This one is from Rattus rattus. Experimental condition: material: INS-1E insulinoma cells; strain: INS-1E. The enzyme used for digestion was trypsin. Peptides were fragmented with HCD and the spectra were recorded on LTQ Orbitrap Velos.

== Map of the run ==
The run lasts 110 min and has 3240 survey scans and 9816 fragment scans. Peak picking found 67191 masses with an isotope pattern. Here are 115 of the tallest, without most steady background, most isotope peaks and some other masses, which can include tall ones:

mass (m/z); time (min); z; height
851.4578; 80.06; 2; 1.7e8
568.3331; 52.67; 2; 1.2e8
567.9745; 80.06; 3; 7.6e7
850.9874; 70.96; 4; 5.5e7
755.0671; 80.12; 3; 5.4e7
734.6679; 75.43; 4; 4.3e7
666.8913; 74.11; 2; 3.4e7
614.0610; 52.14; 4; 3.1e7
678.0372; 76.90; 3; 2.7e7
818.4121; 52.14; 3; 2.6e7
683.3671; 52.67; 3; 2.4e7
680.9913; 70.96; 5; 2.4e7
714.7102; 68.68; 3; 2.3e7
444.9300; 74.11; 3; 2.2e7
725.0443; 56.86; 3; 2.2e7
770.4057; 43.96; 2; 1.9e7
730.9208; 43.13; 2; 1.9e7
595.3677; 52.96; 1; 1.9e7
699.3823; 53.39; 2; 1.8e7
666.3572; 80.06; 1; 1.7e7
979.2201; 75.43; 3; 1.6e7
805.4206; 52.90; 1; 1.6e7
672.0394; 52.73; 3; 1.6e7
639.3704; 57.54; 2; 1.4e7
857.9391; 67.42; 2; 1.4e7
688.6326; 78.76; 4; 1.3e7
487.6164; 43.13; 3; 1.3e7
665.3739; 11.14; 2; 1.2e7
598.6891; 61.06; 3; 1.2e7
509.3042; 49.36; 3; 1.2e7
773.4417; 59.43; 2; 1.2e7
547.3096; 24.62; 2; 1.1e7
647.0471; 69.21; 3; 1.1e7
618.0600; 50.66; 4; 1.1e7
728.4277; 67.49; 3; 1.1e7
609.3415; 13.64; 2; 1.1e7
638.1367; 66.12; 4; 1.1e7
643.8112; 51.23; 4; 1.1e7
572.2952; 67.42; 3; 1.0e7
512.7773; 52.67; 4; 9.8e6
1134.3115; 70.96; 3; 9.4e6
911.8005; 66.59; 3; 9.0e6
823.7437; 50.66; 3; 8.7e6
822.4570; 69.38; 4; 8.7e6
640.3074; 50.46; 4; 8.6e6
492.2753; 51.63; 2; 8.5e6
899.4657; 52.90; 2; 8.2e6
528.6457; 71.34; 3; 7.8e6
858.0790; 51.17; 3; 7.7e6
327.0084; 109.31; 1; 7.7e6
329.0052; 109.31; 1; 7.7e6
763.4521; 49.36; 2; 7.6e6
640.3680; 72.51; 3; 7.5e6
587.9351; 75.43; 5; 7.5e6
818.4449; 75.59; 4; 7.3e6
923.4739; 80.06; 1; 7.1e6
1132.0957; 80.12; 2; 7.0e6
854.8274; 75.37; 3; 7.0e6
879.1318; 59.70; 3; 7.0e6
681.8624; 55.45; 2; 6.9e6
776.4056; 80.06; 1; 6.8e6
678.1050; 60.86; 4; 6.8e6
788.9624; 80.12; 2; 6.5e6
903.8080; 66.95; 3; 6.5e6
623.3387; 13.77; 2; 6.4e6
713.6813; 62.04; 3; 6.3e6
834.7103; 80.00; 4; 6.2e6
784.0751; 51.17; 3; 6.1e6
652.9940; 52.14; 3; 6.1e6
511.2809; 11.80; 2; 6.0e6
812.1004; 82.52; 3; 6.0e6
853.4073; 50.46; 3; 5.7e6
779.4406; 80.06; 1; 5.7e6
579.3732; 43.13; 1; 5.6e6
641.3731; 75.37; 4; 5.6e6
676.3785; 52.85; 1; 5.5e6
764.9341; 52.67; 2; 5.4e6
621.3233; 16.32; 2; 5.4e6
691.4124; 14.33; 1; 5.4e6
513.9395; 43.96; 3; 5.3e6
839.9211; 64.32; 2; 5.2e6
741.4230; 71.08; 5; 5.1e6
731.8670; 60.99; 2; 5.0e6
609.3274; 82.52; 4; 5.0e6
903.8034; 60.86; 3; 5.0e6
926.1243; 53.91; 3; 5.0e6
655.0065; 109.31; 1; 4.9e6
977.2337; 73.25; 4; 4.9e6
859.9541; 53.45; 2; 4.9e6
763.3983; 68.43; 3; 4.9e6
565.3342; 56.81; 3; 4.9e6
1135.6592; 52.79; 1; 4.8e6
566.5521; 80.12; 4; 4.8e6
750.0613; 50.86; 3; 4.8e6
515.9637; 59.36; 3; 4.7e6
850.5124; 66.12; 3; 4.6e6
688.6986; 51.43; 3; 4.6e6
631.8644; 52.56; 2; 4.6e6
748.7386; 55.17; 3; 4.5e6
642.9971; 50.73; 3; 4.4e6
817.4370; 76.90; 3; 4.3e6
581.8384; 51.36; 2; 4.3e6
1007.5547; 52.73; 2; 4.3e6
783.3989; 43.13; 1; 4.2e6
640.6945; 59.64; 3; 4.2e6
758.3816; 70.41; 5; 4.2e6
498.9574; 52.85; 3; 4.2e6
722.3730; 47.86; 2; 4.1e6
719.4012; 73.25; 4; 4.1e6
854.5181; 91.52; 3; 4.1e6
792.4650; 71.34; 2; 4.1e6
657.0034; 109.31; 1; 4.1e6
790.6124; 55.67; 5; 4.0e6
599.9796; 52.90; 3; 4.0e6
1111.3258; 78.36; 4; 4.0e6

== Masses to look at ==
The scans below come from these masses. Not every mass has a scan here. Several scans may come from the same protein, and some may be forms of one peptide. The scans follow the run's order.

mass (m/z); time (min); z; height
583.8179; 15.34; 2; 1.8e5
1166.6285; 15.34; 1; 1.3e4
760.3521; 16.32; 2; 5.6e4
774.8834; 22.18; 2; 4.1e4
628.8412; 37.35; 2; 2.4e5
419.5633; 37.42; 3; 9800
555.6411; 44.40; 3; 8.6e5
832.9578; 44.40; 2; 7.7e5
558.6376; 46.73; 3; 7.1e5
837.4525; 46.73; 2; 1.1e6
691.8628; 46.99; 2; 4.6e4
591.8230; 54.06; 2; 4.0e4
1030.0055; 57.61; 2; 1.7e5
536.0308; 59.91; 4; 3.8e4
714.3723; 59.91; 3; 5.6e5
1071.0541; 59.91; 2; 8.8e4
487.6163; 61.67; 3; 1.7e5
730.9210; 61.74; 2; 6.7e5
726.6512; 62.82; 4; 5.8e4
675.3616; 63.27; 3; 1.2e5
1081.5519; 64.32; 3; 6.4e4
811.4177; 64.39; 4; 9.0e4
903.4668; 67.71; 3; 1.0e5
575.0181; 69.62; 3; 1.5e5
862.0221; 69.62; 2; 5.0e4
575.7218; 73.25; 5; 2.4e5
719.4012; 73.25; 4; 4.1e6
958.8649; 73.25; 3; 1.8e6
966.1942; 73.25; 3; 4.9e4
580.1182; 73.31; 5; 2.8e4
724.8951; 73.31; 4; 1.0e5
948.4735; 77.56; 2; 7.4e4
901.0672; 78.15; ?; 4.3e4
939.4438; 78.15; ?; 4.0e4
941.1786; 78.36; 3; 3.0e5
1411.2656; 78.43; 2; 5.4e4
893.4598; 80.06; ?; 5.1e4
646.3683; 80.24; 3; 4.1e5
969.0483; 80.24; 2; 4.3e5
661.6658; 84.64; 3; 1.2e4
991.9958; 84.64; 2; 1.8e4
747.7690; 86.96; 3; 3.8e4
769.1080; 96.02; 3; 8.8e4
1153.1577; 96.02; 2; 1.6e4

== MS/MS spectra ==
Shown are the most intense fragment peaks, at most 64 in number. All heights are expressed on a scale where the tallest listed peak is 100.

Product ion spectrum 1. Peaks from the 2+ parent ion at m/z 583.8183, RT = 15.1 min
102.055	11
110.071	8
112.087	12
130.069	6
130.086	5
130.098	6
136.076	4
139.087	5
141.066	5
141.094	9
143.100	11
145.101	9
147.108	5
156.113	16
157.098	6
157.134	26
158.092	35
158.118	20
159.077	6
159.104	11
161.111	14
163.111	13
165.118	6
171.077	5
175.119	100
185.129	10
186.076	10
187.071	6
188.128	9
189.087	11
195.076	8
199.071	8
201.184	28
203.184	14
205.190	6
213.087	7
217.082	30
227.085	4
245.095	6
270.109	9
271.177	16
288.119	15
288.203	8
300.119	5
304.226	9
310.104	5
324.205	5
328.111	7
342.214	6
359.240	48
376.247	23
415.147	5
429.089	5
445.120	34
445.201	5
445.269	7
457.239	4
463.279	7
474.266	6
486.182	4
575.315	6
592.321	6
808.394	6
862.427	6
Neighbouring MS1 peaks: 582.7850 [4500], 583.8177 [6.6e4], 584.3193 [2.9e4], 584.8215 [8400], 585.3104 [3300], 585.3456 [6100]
Peak assignments:
  175.119 y(1) +R
  288.203 y(2) +L
  359.240 y(3) +A
  474.266 y(4) +D
  575.315 y(5) +T
  376.247 b(1) +[+304.2054]-A
  463.279 b(2) +S
  592.321 b(3) +E
  808.394 b(5) +TD
  158.092 y(1)-17
  271.177 y(2)-17
  342.214 y(3)-17
  457.239 y(4)-17
  445.269 b(2)-18
  270.109 internal TDA-18
  288.119 internal TDA
  102.055 Imm-E
  112.087 Imm-R-17
Peptide: [+304.2054]-ASETDALR
Probability: 99%
Other possibilities: none
Protein: Eukaryotic translation initiation factor 4 gamma, 3 (Eif4g3, A0A8I6A378, Rattus norvegicus)

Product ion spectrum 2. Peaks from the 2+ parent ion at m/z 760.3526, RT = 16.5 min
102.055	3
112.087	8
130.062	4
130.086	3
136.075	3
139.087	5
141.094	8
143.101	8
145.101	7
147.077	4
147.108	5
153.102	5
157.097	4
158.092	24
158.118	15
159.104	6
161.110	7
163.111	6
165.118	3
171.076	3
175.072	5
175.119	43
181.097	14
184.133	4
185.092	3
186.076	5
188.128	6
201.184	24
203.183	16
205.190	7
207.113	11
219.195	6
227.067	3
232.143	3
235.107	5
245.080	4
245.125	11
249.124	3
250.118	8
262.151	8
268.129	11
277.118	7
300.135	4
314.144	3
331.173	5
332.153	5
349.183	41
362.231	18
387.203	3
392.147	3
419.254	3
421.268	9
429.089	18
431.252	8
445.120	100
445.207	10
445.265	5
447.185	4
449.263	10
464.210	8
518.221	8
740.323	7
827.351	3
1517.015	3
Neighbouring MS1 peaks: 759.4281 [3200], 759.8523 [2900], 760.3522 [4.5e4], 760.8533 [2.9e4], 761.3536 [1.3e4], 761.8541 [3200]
Peak assignments:
  175.119 y(1) +R
  262.151 y(2) +S
  349.183 y(3) +S
  464.210 y(4) +D
  740.323 y(6) +FE
  827.351 y(7) +S
  362.231 b(1) +[+304.2054]-G
  449.263 b(2) +S
  158.092 y(1)-17
  245.125 y(2)-17
  331.173 y(3)-18
  332.153 y(3)-17
  447.185 y(4)-17
  431.252 b(2)-18
  421.268 a(2)
  392.147 internal FED
  102.055 Imm-E
  112.087 Imm-R-17
Peptide: [+304.2054]-GSPM[+15.9949]SFEDSSR
Probability: 99%
Other possibilities: none
Protein: Ubiquitin-protein ligase E3C (Ube3c, D3ZHB7, Rattus norvegicus)

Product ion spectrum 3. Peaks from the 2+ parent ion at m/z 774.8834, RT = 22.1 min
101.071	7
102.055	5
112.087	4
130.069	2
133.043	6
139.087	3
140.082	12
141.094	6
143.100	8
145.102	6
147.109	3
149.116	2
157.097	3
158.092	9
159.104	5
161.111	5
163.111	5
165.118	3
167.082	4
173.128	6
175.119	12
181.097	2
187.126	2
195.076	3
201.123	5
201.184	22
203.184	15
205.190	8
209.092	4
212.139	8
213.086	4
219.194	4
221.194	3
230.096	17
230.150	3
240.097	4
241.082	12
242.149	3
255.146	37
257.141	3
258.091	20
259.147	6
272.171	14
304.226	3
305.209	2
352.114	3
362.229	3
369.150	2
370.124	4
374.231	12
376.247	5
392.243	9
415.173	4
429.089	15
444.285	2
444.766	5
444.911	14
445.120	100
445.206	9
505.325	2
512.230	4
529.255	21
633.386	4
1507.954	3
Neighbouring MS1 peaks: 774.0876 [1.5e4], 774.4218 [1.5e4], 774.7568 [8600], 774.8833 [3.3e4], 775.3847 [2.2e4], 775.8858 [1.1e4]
Peak assignments:
  175.119 y(1) +R
  272.171 y(2) +P
  529.255 y(4) +PC[+57.0215]
  392.243 b(1) +[+304.2054]-S
  505.325 b(2) +L
  633.386 b(3) +Q
  158.092 y(1)-17
  255.146 y(2)-17
  415.173 y(3)-17
  512.230 y(4)-17
  101.071 Imm-Q
  102.055 Imm-E
  112.087 Imm-R-17
  133.043 Imm-C(cam)
  305.209 intact tag
Peptide: [+304.2054]-SLQEEEPC[+57.0215]PR
Probability: 99%
Other possibilities: none
Protein: Muskelin (Mkln1, Q99PV3, Rattus norvegicus)

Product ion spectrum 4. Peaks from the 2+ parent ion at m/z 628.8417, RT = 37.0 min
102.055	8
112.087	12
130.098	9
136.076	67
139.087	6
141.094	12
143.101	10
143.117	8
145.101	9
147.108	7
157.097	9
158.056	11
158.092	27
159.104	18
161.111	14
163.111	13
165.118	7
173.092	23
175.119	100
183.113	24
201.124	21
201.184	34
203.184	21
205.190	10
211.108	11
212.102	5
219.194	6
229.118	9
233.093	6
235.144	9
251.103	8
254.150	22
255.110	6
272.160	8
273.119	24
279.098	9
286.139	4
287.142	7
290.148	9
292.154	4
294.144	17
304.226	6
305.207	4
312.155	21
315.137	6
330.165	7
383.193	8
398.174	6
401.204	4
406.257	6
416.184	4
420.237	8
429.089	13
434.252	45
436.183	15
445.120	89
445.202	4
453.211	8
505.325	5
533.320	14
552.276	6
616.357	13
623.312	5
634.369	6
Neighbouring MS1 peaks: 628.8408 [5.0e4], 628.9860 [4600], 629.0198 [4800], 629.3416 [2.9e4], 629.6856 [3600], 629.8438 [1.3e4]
Peak assignments:
  175.119 y(1) +R
  290.148 y(2) +D
  453.211 y(3) +Y
  552.276 y(4) +V
  623.312 y(5) +A
  312.155 y(5)(2+)
  434.252 b(1) +[+304.2054]-E
  533.320 b(2) +V
  634.369 b(3) +T
  158.092 y(1)-17
  273.119 y(2)-17
  436.183 y(3)-17
  616.357 b(3)-18
  406.257 a(1)
  505.325 a(2)
  254.150 internal VTA-18
  272.160 internal VTA
  102.055 Imm-E
  112.087 Imm-R-17
  136.076 Imm-Y
  305.207 intact tag
Peptide: [+304.2054]-EVTAVYDR
Probability: 99%
Other possibilities: none
Protein: Pre-mRNA-processing factor 39 (Prpf39, D4A5S9, Rattus norvegicus)

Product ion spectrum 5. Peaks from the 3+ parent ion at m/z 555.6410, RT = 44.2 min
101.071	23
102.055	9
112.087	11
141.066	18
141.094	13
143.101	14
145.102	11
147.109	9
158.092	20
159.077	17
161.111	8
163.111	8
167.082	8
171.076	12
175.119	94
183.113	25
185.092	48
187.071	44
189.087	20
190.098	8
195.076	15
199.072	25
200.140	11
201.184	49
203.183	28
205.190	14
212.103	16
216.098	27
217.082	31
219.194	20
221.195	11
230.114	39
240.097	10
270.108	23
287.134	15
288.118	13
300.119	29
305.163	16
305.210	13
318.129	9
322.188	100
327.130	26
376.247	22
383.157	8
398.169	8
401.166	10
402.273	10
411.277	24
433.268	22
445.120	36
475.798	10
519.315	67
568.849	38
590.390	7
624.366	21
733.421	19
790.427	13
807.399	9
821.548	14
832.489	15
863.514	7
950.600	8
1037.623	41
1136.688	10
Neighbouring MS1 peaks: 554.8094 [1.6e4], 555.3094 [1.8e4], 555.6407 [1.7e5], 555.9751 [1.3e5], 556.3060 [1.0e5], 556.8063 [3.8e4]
Peak assignments:
  175.119 y(1) +R
  821.548 y(4) +TLK[+304.2054]
  411.277 y(4)(2+)
  950.600 y(5) +E
  475.798 y(5)(2+)
  1037.623 y(6) +S
  519.315 y(6)(2+)
  1136.688 y(7) +V
  568.849 y(7)(2+)
  185.092 b(2) +[+42.0106]-AA
  300.119 b(3) +D
  401.166 b(4) +T
  158.092 y(1)-17
  590.390 y(2)-17
  402.273 y(4)-18(2+)
  624.366 y(8)-17(2+)
  167.082 b(2)-18
  383.157 b(4)-18
  270.108 internal ADT-18
  288.118 internal ADT
  318.129 internal SET
  101.071 Imm-Q
  102.055 Imm-E
  112.087 Imm-R-17
  305.210 intact tag
Peptide: [+42.0106]-AADTQVSETLK[+304.2054]R
Probability: 99%
Other possibilities: none
Protein: Stalled ribosome sensor GCN1 (Gcn1, F1LRI5, Rattus norvegicus)

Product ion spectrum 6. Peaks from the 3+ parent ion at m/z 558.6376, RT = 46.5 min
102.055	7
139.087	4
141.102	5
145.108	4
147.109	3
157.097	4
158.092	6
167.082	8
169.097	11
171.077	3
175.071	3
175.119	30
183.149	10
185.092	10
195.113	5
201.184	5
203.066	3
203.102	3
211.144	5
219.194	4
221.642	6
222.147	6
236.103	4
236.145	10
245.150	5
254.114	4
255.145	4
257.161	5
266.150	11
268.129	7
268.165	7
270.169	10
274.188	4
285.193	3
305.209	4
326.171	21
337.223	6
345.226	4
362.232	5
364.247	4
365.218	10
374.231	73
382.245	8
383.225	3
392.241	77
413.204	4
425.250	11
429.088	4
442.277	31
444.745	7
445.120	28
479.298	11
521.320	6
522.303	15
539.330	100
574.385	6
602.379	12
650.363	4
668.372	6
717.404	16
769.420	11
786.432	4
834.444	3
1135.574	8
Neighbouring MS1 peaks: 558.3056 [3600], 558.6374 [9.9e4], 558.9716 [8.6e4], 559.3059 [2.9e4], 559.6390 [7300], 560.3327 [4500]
Peak assignments:
  175.119 y(1) +R
  274.188 y(2) +V
  345.226 y(3) +A
  442.277 y(4) +P
  221.642 y(4)(2+)
  539.330 y(5) +P
  270.169 y(5)(2+)
  668.372 y(6) +E
  769.420 y(7) +T
  392.241 b(1) +[+304.2054]-S
  602.379 b(3) +PL
  717.404 b(4) +D
  1135.574 b(8)
  158.092 y(1)-17
  257.161 y(2)-17
  425.250 y(4)-17
  522.303 y(5)-17
  650.363 y(6)-18
  786.432 b(5)-18
  364.247 a(1)
  574.385 a(3)
  141.102 internal PA-28
  169.097 internal PA
  175.071 internal DS-28
  183.149 internal PL-28
  185.092 internal TT-18
  195.113 internal PP
  203.066 internal DS
  203.102 internal TT
  211.144 internal PL
  266.150 internal PPA
  268.165 internal PAV
  326.171 internal PLD
  365.218 internal PPAV
  413.204 internal PLDS
  102.055 Imm-E
  305.209 intact tag
Peptide: [+304.2054]-SPLDSTTEPPAVR
Probability: 99%
Other possibilities: none
Protein: SEC24 homolog C, COPII coat complex component (Sec24c, A0A0G2K626, Rattus norvegicus)

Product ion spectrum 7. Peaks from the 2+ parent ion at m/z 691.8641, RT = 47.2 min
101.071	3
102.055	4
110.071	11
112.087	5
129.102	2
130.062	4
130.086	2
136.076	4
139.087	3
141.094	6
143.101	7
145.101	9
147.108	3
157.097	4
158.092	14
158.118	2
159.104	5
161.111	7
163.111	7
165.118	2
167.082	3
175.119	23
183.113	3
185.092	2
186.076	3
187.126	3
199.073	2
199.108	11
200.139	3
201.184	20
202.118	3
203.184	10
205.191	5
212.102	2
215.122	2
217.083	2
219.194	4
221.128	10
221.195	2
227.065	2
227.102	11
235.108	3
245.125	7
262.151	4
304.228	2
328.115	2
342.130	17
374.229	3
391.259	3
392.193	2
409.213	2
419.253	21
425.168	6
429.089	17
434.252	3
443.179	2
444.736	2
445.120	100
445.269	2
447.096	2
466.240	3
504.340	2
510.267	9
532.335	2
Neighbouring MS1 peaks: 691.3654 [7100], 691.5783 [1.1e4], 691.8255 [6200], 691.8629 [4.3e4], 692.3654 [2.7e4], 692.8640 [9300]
Peak assignments:
  175.119 y(1) +R
  262.151 y(2) +S
  409.213 y(3) +F
  510.267 y(4) +T
  419.253 b(1) +[+304.2054]-N
  532.335 b(2) +L
  158.092 y(1)-17
  245.125 y(2)-17
  392.193 y(3)-17
  391.259 a(1)
  504.340 a(2)
  342.130 internal PED
  443.179 internal PEDT
  102.055 Imm-E
  112.087 Imm-R-17
Peptide: [+304.2054]-NLPEDTFSR
Probability: 99%
Other possibilities: none
Protein: Huntingtin (Htt, P51111, Rattus norvegicus)

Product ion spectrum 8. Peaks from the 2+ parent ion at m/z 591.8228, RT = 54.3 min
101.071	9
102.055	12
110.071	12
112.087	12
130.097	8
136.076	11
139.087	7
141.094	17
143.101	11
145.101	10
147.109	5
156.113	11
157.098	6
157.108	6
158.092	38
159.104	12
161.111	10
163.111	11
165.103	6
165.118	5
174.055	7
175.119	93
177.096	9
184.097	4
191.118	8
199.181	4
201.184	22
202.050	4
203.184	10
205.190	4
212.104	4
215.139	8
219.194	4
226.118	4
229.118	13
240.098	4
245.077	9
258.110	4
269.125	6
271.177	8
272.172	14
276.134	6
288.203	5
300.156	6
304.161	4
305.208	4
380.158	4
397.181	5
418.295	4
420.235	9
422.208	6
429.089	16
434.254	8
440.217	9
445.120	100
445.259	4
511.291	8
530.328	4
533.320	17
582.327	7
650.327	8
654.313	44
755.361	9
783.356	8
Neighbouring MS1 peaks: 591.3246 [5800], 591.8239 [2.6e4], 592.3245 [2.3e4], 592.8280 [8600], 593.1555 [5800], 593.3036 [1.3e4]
Peak assignments:
  175.119 y(1) +R
  304.161 y(2) +E
  650.327 y(5) +AFQ
  418.295 b(1) +[+304.2054]-L
  533.320 b(2) +D
  157.108 y(1)-18
  158.092 y(1)-17
  101.071 Imm-Q
  102.055 Imm-E
  112.087 Imm-R-17
  305.208 intact tag
Peptide: [+304.2054]-LDAFQER
Probability: 90%
Other possibilities: none
Protein: Scaffold attachment factor B2 (Safb2, A0A8I6AJV7, Rattus norvegicus)

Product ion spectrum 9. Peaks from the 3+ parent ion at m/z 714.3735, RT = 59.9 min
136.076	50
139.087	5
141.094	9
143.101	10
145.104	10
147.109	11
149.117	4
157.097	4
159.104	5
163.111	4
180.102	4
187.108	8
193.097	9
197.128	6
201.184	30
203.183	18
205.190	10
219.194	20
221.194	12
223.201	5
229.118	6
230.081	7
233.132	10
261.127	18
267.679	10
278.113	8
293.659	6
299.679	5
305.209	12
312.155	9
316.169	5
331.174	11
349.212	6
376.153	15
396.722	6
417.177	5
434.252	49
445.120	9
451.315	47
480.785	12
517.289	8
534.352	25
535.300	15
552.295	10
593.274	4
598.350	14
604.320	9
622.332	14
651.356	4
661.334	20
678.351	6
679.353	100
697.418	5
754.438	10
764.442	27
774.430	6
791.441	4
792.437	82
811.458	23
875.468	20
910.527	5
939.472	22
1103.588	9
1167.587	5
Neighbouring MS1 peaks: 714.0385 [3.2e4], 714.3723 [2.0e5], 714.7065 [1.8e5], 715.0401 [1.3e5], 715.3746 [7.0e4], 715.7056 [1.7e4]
Peak assignments:
  451.315 y(1) +K[+304.2054]
  598.350 y(2) +M[+15.9949]
  299.679 y(2)(2+)
  434.252 b(1) +[+304.2054]-E
  535.300 b(2) +T
  622.332 b(3) +S
  679.353 b(4) +G
  792.437 b(5) +L
  939.472 b(6) +M[+15.9949]
  1167.587 b(8) +LD
  534.352 y(2)-64
  267.679 y(2)-64(2+)
  697.418 y(3)-64
  754.438 y(4)-64
  811.458 y(5)-64
  910.527 y(6)-64
  517.289 b(2)-18
  604.320 b(3)-18
  774.430 b(5)-18
  875.468 b(6)-64
  1103.588 b(8)-64
  651.356 a(4)
  764.442 a(5)
  157.097 internal VG
  229.118 internal LD
  233.132 internal LM[+15.9949]-28
  261.127 internal LM[+15.9949]
  278.113 internal GGY
  376.153 internal M[+15.9949]LD
  136.076 Imm-Y
  305.209 intact tag
Peptide: [+304.2054]-ETSGLM[+15.9949]LDVGGYM[+15.9949]K[+304.2054]
Probability: 99%
Other possibilities: none
Protein: Phospholysine phosphohistidine inorganic pyrophosphate phosphatase (Lhpp, Q5I0D5, Rattus norvegicus)

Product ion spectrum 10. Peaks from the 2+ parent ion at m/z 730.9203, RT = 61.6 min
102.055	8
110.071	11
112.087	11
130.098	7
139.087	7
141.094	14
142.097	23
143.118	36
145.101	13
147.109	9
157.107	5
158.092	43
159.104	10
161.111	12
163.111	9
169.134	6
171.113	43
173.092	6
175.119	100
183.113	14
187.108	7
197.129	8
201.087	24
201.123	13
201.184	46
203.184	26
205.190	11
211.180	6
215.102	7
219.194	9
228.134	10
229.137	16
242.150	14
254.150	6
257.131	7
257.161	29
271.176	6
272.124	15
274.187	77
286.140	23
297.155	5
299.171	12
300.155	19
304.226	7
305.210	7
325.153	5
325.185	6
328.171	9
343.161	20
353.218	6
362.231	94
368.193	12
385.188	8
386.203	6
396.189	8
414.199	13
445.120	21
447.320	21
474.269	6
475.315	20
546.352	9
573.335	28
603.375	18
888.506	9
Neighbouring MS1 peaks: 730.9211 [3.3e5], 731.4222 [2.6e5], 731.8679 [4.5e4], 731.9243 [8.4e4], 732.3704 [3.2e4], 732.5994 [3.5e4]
Peak assignments:
  175.119 y(1) +R
  274.187 y(2) +V
  474.269 y(4) +AE
  573.335 y(5) +V
  362.231 b(1) +[+304.2054]-G
  475.315 b(2) +I
  546.352 b(3) +A
  603.375 b(4) +G
  888.506 b(7) +LGD
  157.107 y(1)-18
  158.092 y(1)-17
  257.161 y(2)-17
  386.203 y(3)-17
  447.320 a(2)
  143.118 internal GL-28
  171.113 internal GL
  173.092 internal AE-28
  187.108 internal DV-28
  201.087 internal AE
  215.102 internal DV
  228.134 internal GLG
  242.150 internal IAG
  272.124 internal GDV
  286.140 internal LGD
  299.171 internal AGLG
  300.155 internal VAE
  343.161 internal GLGD
  102.055 Imm-E
  112.087 Imm-R-17
  305.210 intact tag
Peptide: [+304.2054]-GIAGLGDVAEVR
Probability: 99%
Other possibilities: none
Protein: Glycogen phosphorylase, brain form (Pygb, P53534, Rattus norvegicus)

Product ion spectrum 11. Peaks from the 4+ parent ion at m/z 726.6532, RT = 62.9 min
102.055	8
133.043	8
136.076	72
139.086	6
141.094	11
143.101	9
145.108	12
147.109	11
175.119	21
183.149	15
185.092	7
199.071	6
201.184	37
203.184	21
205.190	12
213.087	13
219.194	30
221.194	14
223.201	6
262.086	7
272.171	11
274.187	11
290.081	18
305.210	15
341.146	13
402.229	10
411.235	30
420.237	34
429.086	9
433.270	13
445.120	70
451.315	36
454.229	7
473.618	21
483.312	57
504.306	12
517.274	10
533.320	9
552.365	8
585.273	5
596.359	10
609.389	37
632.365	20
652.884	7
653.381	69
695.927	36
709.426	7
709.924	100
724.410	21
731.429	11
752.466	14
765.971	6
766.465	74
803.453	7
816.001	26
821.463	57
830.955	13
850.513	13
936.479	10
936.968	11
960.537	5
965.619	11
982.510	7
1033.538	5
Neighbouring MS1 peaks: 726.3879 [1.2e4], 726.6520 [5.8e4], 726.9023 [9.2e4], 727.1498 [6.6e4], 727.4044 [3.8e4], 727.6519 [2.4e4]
Peak assignments:
  451.315 y(1) +K[+304.2054]
  552.365 y(2) +T
  609.389 y(3) +G
  724.410 y(4) +D
  821.463 y(5) +P
  411.235 y(5)(2+)
  420.237 b(1) +[+304.2054]-D
  533.320 b(2) +I
  965.619 b(3) +K[+304.2054]
  483.312 b(3)(2+)
  596.359 b(5)(2+) +PE
  653.381 b(6)(2+) +N
  709.924 b(7)(2+) +L
  766.465 b(8)(2+) +L
  816.001 b(9)(2+) +V
  960.537 b(11)(2+) +C[+57.0215]E
  803.453 y(5)-18
  402.229 y(5)-18(2+)
  185.092 internal PD-28
  213.087 internal PD
  262.086 internal C[+57.0215]E-28
  290.081 internal C[+57.0215]E
  341.146 internal PEN
  454.229 internal PENL
  102.055 Imm-E
  133.043 Imm-C(cam)
  136.076 Imm-Y
  305.210 intact tag
Peptide: [+304.2054]-DIK[+304.2054]PENLLVC[+57.0215]EYPDGTK[+304.2054]
Probability: 99%
Other possibilities: none
Protein: Serine/threonine-protein kinase DCLK2 (Dclk2, Q5MPA9, Rattus norvegicus)

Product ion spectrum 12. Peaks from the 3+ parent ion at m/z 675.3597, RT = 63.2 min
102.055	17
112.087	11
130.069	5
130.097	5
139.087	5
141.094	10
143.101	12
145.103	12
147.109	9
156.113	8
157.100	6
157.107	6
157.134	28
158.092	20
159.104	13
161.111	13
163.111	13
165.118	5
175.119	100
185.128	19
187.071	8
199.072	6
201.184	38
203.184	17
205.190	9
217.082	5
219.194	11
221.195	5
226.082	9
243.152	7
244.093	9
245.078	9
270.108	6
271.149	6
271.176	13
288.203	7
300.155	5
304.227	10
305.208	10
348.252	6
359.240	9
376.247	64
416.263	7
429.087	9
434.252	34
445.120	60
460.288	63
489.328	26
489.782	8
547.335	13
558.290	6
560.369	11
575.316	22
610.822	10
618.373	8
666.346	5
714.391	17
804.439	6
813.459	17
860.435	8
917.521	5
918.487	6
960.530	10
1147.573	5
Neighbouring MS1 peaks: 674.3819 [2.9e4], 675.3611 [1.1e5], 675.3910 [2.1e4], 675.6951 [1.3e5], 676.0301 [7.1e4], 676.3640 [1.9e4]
Peak assignments:
  175.119 y(1) +R
  288.203 y(2) +L
  359.240 y(3) +A
  460.288 y(4) +T
  575.316 y(5) +D
  610.822 y(10)(2+)
  376.247 b(1) +[+304.2054]-A
  489.328 b(2) +L
  560.369 b(3) +A
  804.439 b(5) +DE
  918.487 b(6) +N
  157.107 y(1)-18
  158.092 y(1)-17
  271.176 y(2)-17
  558.290 y(5)-17
  714.391 y(6)-17
  813.459 y(7)-17
  960.530 y(8)-17
  860.435 b(13)-17(2+)
  348.252 a(1)
  157.134 internal LA-28
  185.128 internal LA
  187.071 internal AD
  199.072 internal DT-18
  217.082 internal DT
  226.082 internal EN-18
  244.093 internal EN
  245.078 internal DE
  300.155 internal LAD
  102.055 Imm-E
  112.087 Imm-R-17
  305.208 intact tag
Peptide: [+304.2054]-ALADENEFVRDTALR
Probability: 99%
Other possibilities: none
Protein: Stalled ribosome sensor GCN1 (Gcn1, F1LRI5, Rattus norvegicus)

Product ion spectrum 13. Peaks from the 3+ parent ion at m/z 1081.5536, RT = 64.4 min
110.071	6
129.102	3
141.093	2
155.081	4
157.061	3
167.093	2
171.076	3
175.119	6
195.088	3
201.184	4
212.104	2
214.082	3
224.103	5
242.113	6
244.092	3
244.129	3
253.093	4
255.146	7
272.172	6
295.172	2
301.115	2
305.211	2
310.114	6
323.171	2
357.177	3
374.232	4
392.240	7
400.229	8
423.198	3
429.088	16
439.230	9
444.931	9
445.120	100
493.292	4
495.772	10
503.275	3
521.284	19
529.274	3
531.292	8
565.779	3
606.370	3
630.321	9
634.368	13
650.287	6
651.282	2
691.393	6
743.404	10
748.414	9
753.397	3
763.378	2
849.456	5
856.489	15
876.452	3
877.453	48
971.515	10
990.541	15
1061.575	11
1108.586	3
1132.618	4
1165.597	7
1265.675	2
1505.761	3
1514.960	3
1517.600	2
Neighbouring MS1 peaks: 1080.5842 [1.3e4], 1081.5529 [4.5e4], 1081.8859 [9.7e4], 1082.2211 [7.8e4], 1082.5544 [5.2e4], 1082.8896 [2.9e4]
Peak assignments:
  175.119 y(1) +R
  272.172 y(2) +P
  400.229 y(3) +Q
  529.274 y(4) +E
  630.321 y(5) +T
  743.404 y(6) +I
  856.489 y(7) +I
  971.515 y(8) +D
  1108.586 y(9) +H
  1165.597 y(10) +G
  1505.761 y(14)
  753.397 y(14)(2+)
  392.240 b(1) +[+304.2054]-S
  521.284 b(2) +E
  634.368 b(3) +I
  691.393 b(4) +G
  748.414 b(5) +G
  877.453 b(6) +E
  990.541 b(7) +L
  1061.575 b(8) +A
  1132.618 b(9) +A
  255.146 y(2)-17
  503.275 b(2)-18
  493.292 a(2)
  606.370 a(3)
  849.456 a(6)
  155.081 internal PG
  167.093 internal GH-28
  195.088 internal GH
  224.103 internal PGS-18
  242.113 internal PGS
  244.092 internal GGE
  244.129 internal SGV
  253.093 internal HD
  310.114 internal GHD
  357.177 internal EIGG
  423.198 internal GHDI
  110.071 Imm-H
  305.211 intact tag
Peptide: [+304.2054]-SEIGGELAASSSGVSTPGSVGHDIITEQPR
Probability: 99%
Other possibilities: none
Protein: Huntingtin (Htt, P51111, Rattus norvegicus)

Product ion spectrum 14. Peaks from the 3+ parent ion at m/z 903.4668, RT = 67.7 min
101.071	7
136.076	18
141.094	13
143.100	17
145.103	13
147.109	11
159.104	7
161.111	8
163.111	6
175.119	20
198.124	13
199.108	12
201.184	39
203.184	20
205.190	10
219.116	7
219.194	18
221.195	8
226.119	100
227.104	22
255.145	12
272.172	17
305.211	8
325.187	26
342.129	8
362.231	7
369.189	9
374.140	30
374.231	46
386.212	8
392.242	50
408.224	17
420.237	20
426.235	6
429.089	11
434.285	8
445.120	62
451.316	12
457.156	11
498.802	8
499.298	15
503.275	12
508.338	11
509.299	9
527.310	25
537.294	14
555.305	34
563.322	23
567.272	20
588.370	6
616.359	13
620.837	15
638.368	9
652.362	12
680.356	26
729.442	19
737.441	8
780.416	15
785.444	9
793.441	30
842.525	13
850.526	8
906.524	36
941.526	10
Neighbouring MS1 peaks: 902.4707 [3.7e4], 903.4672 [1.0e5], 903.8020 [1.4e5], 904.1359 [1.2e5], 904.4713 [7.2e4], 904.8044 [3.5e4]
Peak assignments:
  175.119 y(1) +R
  272.172 y(2) +P
  386.212 y(3) +N
  499.298 y(4) +I
  434.285 y(7)(2+) +IVR
  498.802 y(8)(2+) +E
  563.322 y(9)(2+) +E
  620.837 y(10)(2+) +D
  392.242 b(1) +[+304.2054]-S
  555.305 b(2) +Y
  652.362 b(3) +P
  780.416 b(4) +Q
  255.145 y(2)-17
  369.189 y(3)-17
  638.368 y(5)-17
  737.441 y(6)-17
  850.526 y(7)-17
  537.294 b(2)-18
  527.310 a(2)
  325.187 internal PQV
  342.129 internal PED
  426.235 internal PQVT
  457.156 internal PEDD
  101.071 Imm-Q
  136.076 Imm-Y
  305.211 intact tag
Peptide: [+304.2054]-SYPQVTFPEDDEEIVRINPR
Probability: 99%
Other possibilities: none
Protein: Sprouty-related, EVH1 domain-containing protein 2 (Spred2, Q3C2P8, Rattus norvegicus)

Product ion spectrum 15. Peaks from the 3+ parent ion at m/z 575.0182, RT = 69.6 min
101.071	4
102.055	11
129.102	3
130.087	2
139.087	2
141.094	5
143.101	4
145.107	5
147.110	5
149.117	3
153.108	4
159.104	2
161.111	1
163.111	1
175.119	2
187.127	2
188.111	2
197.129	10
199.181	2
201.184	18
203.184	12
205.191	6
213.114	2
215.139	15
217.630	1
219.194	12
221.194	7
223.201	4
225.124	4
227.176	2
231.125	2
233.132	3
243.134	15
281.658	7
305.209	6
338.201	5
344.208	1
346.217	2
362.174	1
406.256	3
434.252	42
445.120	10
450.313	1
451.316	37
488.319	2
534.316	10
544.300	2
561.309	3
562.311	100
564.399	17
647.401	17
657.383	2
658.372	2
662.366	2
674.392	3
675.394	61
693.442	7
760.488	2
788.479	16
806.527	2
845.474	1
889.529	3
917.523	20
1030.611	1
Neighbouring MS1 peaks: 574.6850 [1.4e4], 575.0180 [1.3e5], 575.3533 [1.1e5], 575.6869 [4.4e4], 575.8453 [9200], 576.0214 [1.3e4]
Peak assignments:
  451.316 y(1) +K[+304.2054]
  564.399 y(2) +L
  693.442 y(3) +E
  806.527 y(4) +L
  434.252 b(1) +[+304.2054]-E
  562.311 b(2) +Q
  675.394 b(3) +I
  788.479 b(4) +I
  917.523 b(5) +E
  1030.611 b(6) +L
  544.300 b(2)-18
  657.383 b(3)-18
  658.372 b(3)-17
  406.256 a(1)
  534.316 a(2)
  647.401 a(3)
  760.488 a(4)
  889.529 a(5)
  199.181 internal II-28
  215.139 internal IE-28
  225.124 internal IE-18
  227.176 internal II
  243.134 internal IE
  101.071 Imm-Q
  102.055 Imm-E
  305.209 intact tag
Peptide: [+304.2054]-EQIIELELK[+304.2054]
Probability: 99%
Other possibilities: none
Protein: Stalled ribosome sensor GCN1 (Gcn1, F1LRI5, Rattus norvegicus)

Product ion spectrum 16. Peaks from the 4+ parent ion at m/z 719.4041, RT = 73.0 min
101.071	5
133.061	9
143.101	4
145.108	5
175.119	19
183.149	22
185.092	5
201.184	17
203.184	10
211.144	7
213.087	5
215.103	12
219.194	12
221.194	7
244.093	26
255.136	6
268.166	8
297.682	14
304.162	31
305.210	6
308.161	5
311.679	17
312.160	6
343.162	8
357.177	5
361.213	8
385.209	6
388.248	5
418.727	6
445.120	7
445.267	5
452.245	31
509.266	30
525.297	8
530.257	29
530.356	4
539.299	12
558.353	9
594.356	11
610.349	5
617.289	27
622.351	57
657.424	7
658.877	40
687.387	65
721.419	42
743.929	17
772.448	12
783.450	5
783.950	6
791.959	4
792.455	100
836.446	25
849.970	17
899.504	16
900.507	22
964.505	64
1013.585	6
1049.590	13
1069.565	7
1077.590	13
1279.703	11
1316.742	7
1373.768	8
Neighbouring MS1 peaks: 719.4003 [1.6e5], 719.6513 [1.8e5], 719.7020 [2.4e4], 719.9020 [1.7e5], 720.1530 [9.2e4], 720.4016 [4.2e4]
Peak assignments:
  175.119 y(1) +R
  304.162 y(2) +E
  530.257 y(4) +PE
  617.289 y(5) +S
  1049.590 y(6) +K[+304.2054]
  525.297 y(6)(2+)
  610.349 y(8)(2+) +GI
  1316.742 y(9) +P
  658.877 y(9)(2+)
  1373.768 y(10) +G
  687.387 y(10)(2+)
  743.929 y(11)(2+) +L
  792.455 y(12)(2+) +P
  849.970 y(13)(2+) +D
  899.504 y(14)(2+) +V
  452.245 b(1) +[+304.2054]-M[+15.9949]
  509.266 b(2) +G
  622.351 b(3) +L
  721.419 b(4) +V
  836.446 b(5) +D
  964.505 b(6) +Q
  1077.590 b(7) +L
  783.450 y(12)-18(2+)
  783.950 y(12)-17(2+)
  445.267 b(2)-64
  558.353 b(3)-64
  657.424 b(4)-64
  772.448 b(5)-64
  900.507 b(6)-64
  1013.585 b(7)-64
  594.356 a(3)
  183.149 internal PL-28
  185.092 internal SP
  211.144 internal PL
  213.087 internal DP
  215.103 internal VD
  244.093 internal DQ
  268.166 internal PLG
  312.160 internal VDP
  343.162 internal VDQ
  357.177 internal DQL
  385.209 internal GLVD
  101.071 Imm-Q
  305.210 intact tag
Peptide: [+304.2054]-M[+15.9949]GLVDQLVDPLGPGIK[+304.2054]SPEER
Probability: 99%
Other possibilities: none
Protein: Trifunctional enzyme subunit alpha, mitochondrial (Hadha, Q64428, Rattus norvegicus)

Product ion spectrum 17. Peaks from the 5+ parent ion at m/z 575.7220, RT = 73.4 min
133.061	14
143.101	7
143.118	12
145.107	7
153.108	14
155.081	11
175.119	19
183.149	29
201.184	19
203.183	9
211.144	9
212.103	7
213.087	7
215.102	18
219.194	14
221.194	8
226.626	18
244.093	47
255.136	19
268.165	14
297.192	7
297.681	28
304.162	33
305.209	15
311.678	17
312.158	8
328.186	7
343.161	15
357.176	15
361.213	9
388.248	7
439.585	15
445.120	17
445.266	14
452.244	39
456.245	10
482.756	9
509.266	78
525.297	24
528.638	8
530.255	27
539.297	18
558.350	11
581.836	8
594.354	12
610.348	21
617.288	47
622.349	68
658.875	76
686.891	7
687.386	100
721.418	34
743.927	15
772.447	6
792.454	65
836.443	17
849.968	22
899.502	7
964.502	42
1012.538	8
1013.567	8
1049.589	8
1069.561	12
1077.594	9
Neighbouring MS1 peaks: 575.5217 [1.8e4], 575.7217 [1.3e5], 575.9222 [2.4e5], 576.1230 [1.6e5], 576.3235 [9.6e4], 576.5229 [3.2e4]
The same neutral mass as scan 16, at another charge and at about the same time. The peaks in common include scan 16's y(6)(2+), y(8)(2+), y(9)(2+), y(10)(2+), y(11)(2+), y(12)(2+), y(13)(2+) and y(14)(2+).
Peak assignments:
  175.119 y(1) +R
  304.162 y(2) +E
  530.255 y(4) +PE
  617.288 y(5) +S
  1049.589 y(6) +K[+304.2054]
  525.297 y(6)(2+)
  581.836 y(7)(2+) +I
  610.348 y(8)(2+) +G
  658.875 y(9)(2+) +P
  439.585 y(9)(3+)
  687.386 y(10)(2+) +G
  743.927 y(11)(2+) +L
  792.454 y(12)(2+) +P
  528.638 y(12)(3+)
  849.968 y(13)(2+) +D
  899.502 y(14)(2+) +V
  452.244 b(1) +[+304.2054]-M[+15.9949]
  509.266 b(2) +G
  622.349 b(3) +L
  721.418 b(4) +V
  836.443 b(5) +D
  964.502 b(6) +Q
  1077.594 b(7) +L
  445.266 b(2)-64
  558.350 b(3)-64
  772.447 b(5)-64
  594.354 a(3)
  155.081 internal GP
  183.149 internal PL-28
  211.144 internal PL
  212.103 internal GPG
  213.087 internal DP
  215.102 internal VD
  244.093 internal DQ
  268.165 internal PLG
  312.158 internal VDP
  328.186 internal LVD
  343.161 internal VDQ
  357.176 internal DQL
  456.245 internal LVDQ
  305.209 intact tag
Peptide: [+304.2054]-M[+15.9949]GLVDQLVDPLGPGIK[+304.2054]SPEER
Probability: 99%
Other possibilities: none
Protein: Trifunctional enzyme subunit alpha, mitochondrial (Hadha, Q64428, Rattus norvegicus)

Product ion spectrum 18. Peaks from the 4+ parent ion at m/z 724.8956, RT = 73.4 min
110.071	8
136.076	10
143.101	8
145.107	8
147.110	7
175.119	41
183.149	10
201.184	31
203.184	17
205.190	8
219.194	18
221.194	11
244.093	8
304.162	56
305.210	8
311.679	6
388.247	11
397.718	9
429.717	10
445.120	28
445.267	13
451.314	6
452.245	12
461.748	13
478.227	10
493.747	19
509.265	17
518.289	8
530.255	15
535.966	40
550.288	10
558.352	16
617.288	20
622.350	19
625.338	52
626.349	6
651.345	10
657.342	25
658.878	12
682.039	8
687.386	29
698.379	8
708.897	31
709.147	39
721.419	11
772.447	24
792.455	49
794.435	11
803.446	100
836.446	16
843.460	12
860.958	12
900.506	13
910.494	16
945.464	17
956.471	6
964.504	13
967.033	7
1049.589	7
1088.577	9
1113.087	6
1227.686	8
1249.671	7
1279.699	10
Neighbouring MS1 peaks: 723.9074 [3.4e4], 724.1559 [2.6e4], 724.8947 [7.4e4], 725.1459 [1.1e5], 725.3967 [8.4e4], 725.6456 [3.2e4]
Compared with scan 16, this peptide measures about 21.97 Da heavier. Recurring here: that scan's y(1), y(2), y(4), y(5), y(6), y(9)(2+), y(10)(2+) and y(12)(2+). Shifted by that mass, divided by the ion's charge: scan 16's y(13)(2+) to 860.958, y(14)(2+) to 910.494.
Peak assignments:
  175.119 y(1) +R
  304.162 y(2) +E
  530.255 y(4) +PE
  617.288 y(5) +S
  1049.589 y(6) +K[+304.2054]
  658.878 y(9)(2+) +PGI
  687.386 y(10)(2+) +G
  792.455 y(12)(2+) +PL
  860.958 y(13)(2+) +D[+21.9819]
  910.494 y(14)(2+) +V
  967.033 y(15)(2+) +L
  1088.577 y(17)(2+) +DQ
  452.245 b(1) +[+304.2054]-M[+15.9949]
  509.265 b(2) +G
  622.350 b(3) +L
  721.419 b(4) +V
  836.446 b(5) +D
  964.504 b(6) +Q
  445.267 b(2)-64
  558.352 b(3)-64
  772.447 b(5)-64
  900.506 b(6)-64
  1249.671 b(9)-64
  708.897 p-64(4+)
  478.227 internal QLVD[+21.9819]
  305.210 intact tag
  709.147 p-64(4+) iso1
Peptide: [+304.2054]-M[+15.9949]GLVDQLVDPLGPGIK[+304.2054]SPEER with a sodium ion in place of a proton (+21.982 Da); the site is not settled
Probability: 90%
Other possibilities: none
Protein: Trifunctional enzyme subunit alpha, mitochondrial (Hadha, Q64428, Rattus norvegicus)

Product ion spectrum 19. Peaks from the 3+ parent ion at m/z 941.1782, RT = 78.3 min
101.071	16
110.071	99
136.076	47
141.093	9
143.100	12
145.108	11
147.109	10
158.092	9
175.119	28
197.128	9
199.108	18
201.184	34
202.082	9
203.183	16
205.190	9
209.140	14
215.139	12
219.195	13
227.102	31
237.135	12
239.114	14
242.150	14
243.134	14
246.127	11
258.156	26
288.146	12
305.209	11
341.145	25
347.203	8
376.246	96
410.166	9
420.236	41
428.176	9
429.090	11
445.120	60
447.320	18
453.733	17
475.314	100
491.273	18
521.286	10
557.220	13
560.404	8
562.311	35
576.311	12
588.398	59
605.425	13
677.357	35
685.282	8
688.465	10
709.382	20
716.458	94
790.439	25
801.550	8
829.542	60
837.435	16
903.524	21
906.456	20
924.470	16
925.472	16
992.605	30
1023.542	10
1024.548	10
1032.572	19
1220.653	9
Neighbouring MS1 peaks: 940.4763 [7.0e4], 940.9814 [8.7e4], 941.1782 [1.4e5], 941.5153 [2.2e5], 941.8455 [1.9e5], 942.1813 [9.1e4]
Peak assignments:
  175.119 y(1) +R
  347.203 y(3) +AT
  576.311 y(5) +TQ
  677.357 y(6) +T
  790.439 y(7) +I
  903.524 y(8) +L
  1032.572 y(9) +E
  376.246 b(1) +[+304.2054]-A
  475.314 b(2) +V
  588.398 b(3) +L
  716.458 b(4) +Q
  829.542 b(5) +L
  992.605 b(6) +Y
  158.092 y(1)-17
  258.156 y(2)-18
  906.456 y(16)-18(2+)
  447.320 a(2)
  560.404 a(3)
  688.465 a(4)
  801.550 a(5)
  197.128 internal IT-18
  199.108 internal PE-28
  202.082 internal NS
  215.139 internal IT
  227.102 internal PE
  242.150 internal LQ
  243.134 internal LE
  341.145 internal PEN
  428.176 internal PENS
  557.220 internal PENSE
  685.282 internal PENSEQ
  101.071 Imm-Q
  136.076 Imm-Y
  305.209 intact tag
Peptide: [+304.2054]-AVLQLYPENSEQLELITTQATR
Probability: 99%
Other possibilities: none
Protein: 18S rRNA (guanine-N(7))-methyltransferase (Bud23, B1H275, Rattus norvegicus)
Another precursor seems to contribute: [+304.2054]-DAAFQSVLTHVC[+57.0215]LD, 2+, precursor 940.48. Ions: b(2) 491.273, b(3) 562.311, b(4) 709.382, b(5) 837.435, b(6) 924.470, b(7) 1023.542

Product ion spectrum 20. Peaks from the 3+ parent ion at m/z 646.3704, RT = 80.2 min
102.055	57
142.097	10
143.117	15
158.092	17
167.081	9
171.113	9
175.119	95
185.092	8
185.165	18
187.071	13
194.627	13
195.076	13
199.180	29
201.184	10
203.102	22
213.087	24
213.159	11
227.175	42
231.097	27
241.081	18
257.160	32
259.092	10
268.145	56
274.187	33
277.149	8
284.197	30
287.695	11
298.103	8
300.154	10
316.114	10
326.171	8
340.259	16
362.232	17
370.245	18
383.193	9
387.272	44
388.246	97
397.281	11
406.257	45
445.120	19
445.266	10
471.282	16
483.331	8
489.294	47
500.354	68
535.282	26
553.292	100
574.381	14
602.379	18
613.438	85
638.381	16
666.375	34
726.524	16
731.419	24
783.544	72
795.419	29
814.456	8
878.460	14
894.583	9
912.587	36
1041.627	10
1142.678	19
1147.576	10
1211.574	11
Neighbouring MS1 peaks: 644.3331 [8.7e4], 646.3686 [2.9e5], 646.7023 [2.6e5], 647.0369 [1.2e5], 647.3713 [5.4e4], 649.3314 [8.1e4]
Peak assignments:
  175.119 y(1) +R
  274.187 y(2) +V
  387.272 y(3) +L
  500.354 y(4) +L
  613.438 y(5) +L
  726.524 y(6) +I
  783.544 y(7) +G
  912.587 y(8) +E
  1041.627 y(9) +E
  1142.678 y(10) +T
  406.257 b(1) +[+304.2054]-T
  553.292 b(2) +M[+15.9949]
  666.375 b(3) +L
  795.419 b(4) +E
  1211.574 b(8)
  158.092 y(1)-17
  257.160 y(2)-17
  370.245 y(3)-17
  483.331 y(4)-17
  894.583 y(8)-18
  489.294 b(2)-64
  535.282 b(2)-18
  602.379 b(3)-64
  731.419 b(4)-64
  878.460 b(5)-18
  1147.576 b(8)-64
  638.381 a(3)
  143.117 internal GI-28
  171.113 internal GI
  185.165 internal LV-28
  187.071 internal EG
  199.180 internal IL-28
  203.102 internal ET-28
  213.087 internal ET-18
  213.159 internal LV
  227.175 internal IL
  231.097 internal ET
  241.081 internal EE-18
  259.092 internal EE
  284.197 internal GIL
  298.103 internal EEG-18
  300.154 internal EGI
  316.114 internal EEG
  340.259 internal ILL
  397.281 internal GILL
  102.055 Imm-E
Peptide: [+304.2054]-TM[+15.9949]LETEEGILLLVR
Probability: 99%
Other possibilities: none
Protein: Protein diaphanous homolog 1 (Diaph1, F1M775, Rattus norvegicus)

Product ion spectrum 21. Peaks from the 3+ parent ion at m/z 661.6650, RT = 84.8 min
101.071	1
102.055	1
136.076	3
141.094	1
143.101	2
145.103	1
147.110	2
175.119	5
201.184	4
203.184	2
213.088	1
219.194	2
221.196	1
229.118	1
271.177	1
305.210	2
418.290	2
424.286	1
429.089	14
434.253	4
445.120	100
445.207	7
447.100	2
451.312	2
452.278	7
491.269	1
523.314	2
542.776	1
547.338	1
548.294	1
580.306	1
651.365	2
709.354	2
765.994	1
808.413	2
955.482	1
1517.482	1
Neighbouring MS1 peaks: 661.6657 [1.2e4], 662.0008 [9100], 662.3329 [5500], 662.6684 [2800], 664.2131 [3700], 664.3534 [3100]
Peak assignments:
  175.119 y(1) +R
  580.306 y(4) +EYL
  709.354 y(5) +E
  808.413 y(6) +V
  955.482 y(7) +F
  452.278 b(1) +[+304.2054]-F
  523.314 b(2) +A
  651.365 b(3) +Q
  271.177 y(2)-17
  424.286 a(1)
  101.071 Imm-Q
  102.055 Imm-E
  136.076 Imm-Y
  305.210 intact tag
Peptide: [+304.2054]-FAQTM[+15.9949]EFVEEYLR
Probability: 99%
Other possibilities: none
Protein: Inositol 1,4,5-trisphosphate-gated calcium channel ITPR1 (Itpr1, P29994, Rattus norvegicus)

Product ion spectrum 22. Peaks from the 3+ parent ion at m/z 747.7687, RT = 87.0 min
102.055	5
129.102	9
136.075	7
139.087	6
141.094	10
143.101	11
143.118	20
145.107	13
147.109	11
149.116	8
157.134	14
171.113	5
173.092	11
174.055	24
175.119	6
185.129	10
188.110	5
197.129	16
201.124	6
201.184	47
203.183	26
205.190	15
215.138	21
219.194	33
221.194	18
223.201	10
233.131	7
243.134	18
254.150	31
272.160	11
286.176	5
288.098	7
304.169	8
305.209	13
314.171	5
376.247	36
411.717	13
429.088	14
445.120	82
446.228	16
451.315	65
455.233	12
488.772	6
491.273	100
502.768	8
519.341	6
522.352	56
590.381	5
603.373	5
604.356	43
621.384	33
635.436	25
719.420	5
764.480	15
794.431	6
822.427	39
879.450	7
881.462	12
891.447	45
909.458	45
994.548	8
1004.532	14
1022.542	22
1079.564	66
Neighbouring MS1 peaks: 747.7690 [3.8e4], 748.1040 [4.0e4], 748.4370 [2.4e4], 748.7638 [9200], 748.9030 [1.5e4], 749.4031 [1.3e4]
Peak assignments:
  451.315 y(1) +K[+304.2054]
  522.352 y(2) +A
  635.436 y(3) +L
  764.480 y(4) +E
  376.247 b(1) +[+304.2054]-A
  491.273 b(2) +D
  604.356 b(3) +I
  822.427 b(4) +W[+31.9898]
  909.458 b(5) +S
  1022.542 b(6) +L
  1079.564 b(7) +G
  891.447 b(5)-18
  1004.532 b(6)-18
  794.431 a(4)
  881.462 a(5)
  994.548 a(6)
  143.118 internal LG-28
  157.134 internal AI-28
  171.113 internal LG
  173.092 internal TA
  185.129 internal AI
  197.129 internal IT-18
  201.124 internal SL
  215.138 internal IT
  243.134 internal IE
  254.150 internal GIT-18
  272.160 internal GIT
  286.176 internal ITA
  314.171 internal AIE
  102.055 Imm-E
  305.209 intact tag
Peptide: [+304.2054]-ADIW[+31.9898]SLGITAIELAK[+304.2054]
Probability: 90%
Other possibilities: none
Protein: non-specific serine/threonine protein kinase (Stk25, A0A8I5ZQ80, Rattus norvegicus)

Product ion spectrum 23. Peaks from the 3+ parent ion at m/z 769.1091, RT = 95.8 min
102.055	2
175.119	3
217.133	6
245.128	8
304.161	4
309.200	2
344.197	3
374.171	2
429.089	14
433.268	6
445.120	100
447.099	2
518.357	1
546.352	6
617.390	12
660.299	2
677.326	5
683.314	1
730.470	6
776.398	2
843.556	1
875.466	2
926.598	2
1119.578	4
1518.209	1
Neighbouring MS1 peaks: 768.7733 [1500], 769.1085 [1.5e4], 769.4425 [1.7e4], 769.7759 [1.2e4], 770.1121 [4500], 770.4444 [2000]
Peak assignments:
  175.119 y(1) +R
  304.161 y(2) +E
  677.326 y(5) +PFE
  776.398 y(6) +V
  875.466 y(7) +V
  1119.578 y(9) +PF
  433.268 b(1) +[+304.2054]-Q
  546.352 b(2) +L
  617.390 b(3) +A
  730.470 b(4) +I
  843.556 b(5) +L
  660.299 y(5)-17
  926.598 b(6)-18
  518.357 a(2)
  344.197 internal PFV
  374.171 internal PFE
  102.055 Imm-E
Peptide: [+304.2054]-QLAILTELPFVVPFEER
Probability: 99%
Other possibilities: none
Protein: Ubiquitin-protein ligase E3C (Ube3c, D3ZHB7, Rattus norvegicus)

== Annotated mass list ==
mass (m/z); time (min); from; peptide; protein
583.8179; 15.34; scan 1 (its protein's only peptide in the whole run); [+304.2054]-ASETDALR; Eif4g3 (rests on one peptide)
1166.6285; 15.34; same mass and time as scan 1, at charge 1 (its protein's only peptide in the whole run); [+304.2054]-ASETDALR; Eif4g3 (rests on one peptide)
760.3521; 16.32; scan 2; [+304.2054]-GSPM[+15.9949]SFEDSSR; Ube3c
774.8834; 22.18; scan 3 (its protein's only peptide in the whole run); [+304.2054]-SLQEEEPC[+57.0215]PR; Mkln1 (rests on one peptide)
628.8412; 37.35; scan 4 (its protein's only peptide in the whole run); [+304.2054]-EVTAVYDR; Prpf39 (rests on one peptide)
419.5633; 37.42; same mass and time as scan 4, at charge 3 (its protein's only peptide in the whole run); [+304.2054]-EVTAVYDR; Prpf39 (rests on one peptide)
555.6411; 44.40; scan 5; [+42.0106]-AADTQVSETLK[+304.2054]R; Gcn1
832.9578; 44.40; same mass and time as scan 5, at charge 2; [+42.0106]-AADTQVSETLK[+304.2054]R; Gcn1
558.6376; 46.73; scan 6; [+304.2054]-SPLDSTTEPPAVR; Sec24c
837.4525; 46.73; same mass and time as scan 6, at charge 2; [+304.2054]-SPLDSTTEPPAVR; Sec24c
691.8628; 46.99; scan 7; [+304.2054]-NLPEDTFSR; Htt
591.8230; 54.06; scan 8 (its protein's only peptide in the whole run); [+304.2054]-LDAFQER; Safb2 (rests on one peptide)
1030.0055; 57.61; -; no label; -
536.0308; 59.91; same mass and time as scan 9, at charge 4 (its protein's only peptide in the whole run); [+304.2054]-ETSGLM[+15.9949]LDVGGYM[+15.9949]K[+304.2054]; Lhpp (rests on one peptide)
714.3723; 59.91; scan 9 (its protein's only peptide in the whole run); [+304.2054]-ETSGLM[+15.9949]LDVGGYM[+15.9949]K[+304.2054]; Lhpp (rests on one peptide)
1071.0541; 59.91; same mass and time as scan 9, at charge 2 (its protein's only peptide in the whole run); [+304.2054]-ETSGLM[+15.9949]LDVGGYM[+15.9949]K[+304.2054]; Lhpp (rests on one peptide)
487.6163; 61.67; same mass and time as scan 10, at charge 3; [+304.2054]-GIAGLGDVAEVR; Pygb
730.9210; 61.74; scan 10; [+304.2054]-GIAGLGDVAEVR; Pygb
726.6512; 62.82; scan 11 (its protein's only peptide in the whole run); [+304.2054]-DIK[+304.2054]PENLLVC[+57.0215]EYPDGTK[+304.2054]; Dclk2 (rests on one peptide)
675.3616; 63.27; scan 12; [+304.2054]-ALADENEFVRDTALR; Gcn1
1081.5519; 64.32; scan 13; [+304.2054]-SEIGGELAASSSGVSTPGSVGHDIITEQPR; Htt
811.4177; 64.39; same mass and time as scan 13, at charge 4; [+304.2054]-SEIGGELAASSSGVSTPGSVGHDIITEQPR; Htt
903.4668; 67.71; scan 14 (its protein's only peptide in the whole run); [+304.2054]-SYPQVTFPEDDEEIVRINPR; Spred2 (rests on one peptide)
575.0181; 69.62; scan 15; [+304.2054]-EQIIELELK[+304.2054]; Gcn1
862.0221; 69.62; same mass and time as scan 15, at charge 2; [+304.2054]-EQIIELELK[+304.2054]; Gcn1
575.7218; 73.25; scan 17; [+304.2054]-M[+15.9949]GLVDQLVDPLGPGIK[+304.2054]SPEER; Hadha
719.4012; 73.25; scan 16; [+304.2054]-M[+15.9949]GLVDQLVDPLGPGIK[+304.2054]SPEER; Hadha
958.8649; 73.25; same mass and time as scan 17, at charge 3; [+304.2054]-M[+15.9949]GLVDQLVDPLGPGIK[+304.2054]SPEER; Hadha
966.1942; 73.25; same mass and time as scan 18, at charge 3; [+304.2054]-M[+15.9949]GLVDQLVDPLGPGIK[+304.2054]SPEER and a sodium ion in place of a proton (+21.982 Da), position not fixed by the fragments; Hadha
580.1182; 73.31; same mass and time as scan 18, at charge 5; [+304.2054]-M[+15.9949]GLVDQLVDPLGPGIK[+304.2054]SPEER plus a sodium ion in place of a proton (+21.982 Da), site not determined; Hadha
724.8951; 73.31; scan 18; [+304.2054]-M[+15.9949]GLVDQLVDPLGPGIK[+304.2054]SPEER plus a sodium ion in place of a proton (+21.982 Da), site not determined; Hadha
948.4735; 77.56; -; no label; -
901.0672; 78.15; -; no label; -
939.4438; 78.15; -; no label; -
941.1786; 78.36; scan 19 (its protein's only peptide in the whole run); [+304.2054]-AVLQLYPENSEQLELITTQATR; Bud23 (rests on one peptide)
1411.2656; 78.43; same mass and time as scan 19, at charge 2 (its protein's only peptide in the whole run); [+304.2054]-AVLQLYPENSEQLELITTQATR; Bud23 (rests on one peptide)
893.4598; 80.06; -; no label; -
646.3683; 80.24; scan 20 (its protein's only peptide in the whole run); [+304.2054]-TM[+15.9949]LETEEGILLLVR; Diaph1 (rests on one peptide)
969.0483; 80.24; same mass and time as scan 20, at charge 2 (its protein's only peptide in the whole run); [+304.2054]-TM[+15.9949]LETEEGILLLVR; Diaph1 (rests on one peptide)
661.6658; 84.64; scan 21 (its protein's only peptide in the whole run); [+304.2054]-FAQTM[+15.9949]EFVEEYLR; Itpr1 (rests on one peptide)
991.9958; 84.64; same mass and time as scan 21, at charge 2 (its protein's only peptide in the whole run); [+304.2054]-FAQTM[+15.9949]EFVEEYLR; Itpr1 (rests on one peptide)
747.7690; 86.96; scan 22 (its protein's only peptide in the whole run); [+304.2054]-ADIW[+31.9898]SLGITAIELAK[+304.2054]; Stk25 (rests on one peptide)
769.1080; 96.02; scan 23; [+304.2054]-QLAILTELPFVVPFEER; Ube3c
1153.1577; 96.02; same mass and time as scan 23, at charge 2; [+304.2054]-QLAILTELPFVVPFEER; Ube3c

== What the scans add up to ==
- Scans 2 and 23: 2 peptides of Ubiquitin-protein ligase E3C (Ube3c, D3ZHB7, Rattus norvegicus). These scans cover residues 485-495 and 682-698 of its 1083 residues.
- Scans 5, 12 and 15: 3 peptides of Stalled ribosome sensor GCN1 (Gcn1, F1LRI5, Rattus norvegicus). These scans cover residues 2-13, 803-811 and 1785-1799 of its 2671 residues.
- Scans 7 and 13: 2 peptides of Huntingtin (Htt, P51111, Rattus norvegicus). These scans cover residues 442-471 and 1705-1713 of its 3110 residues.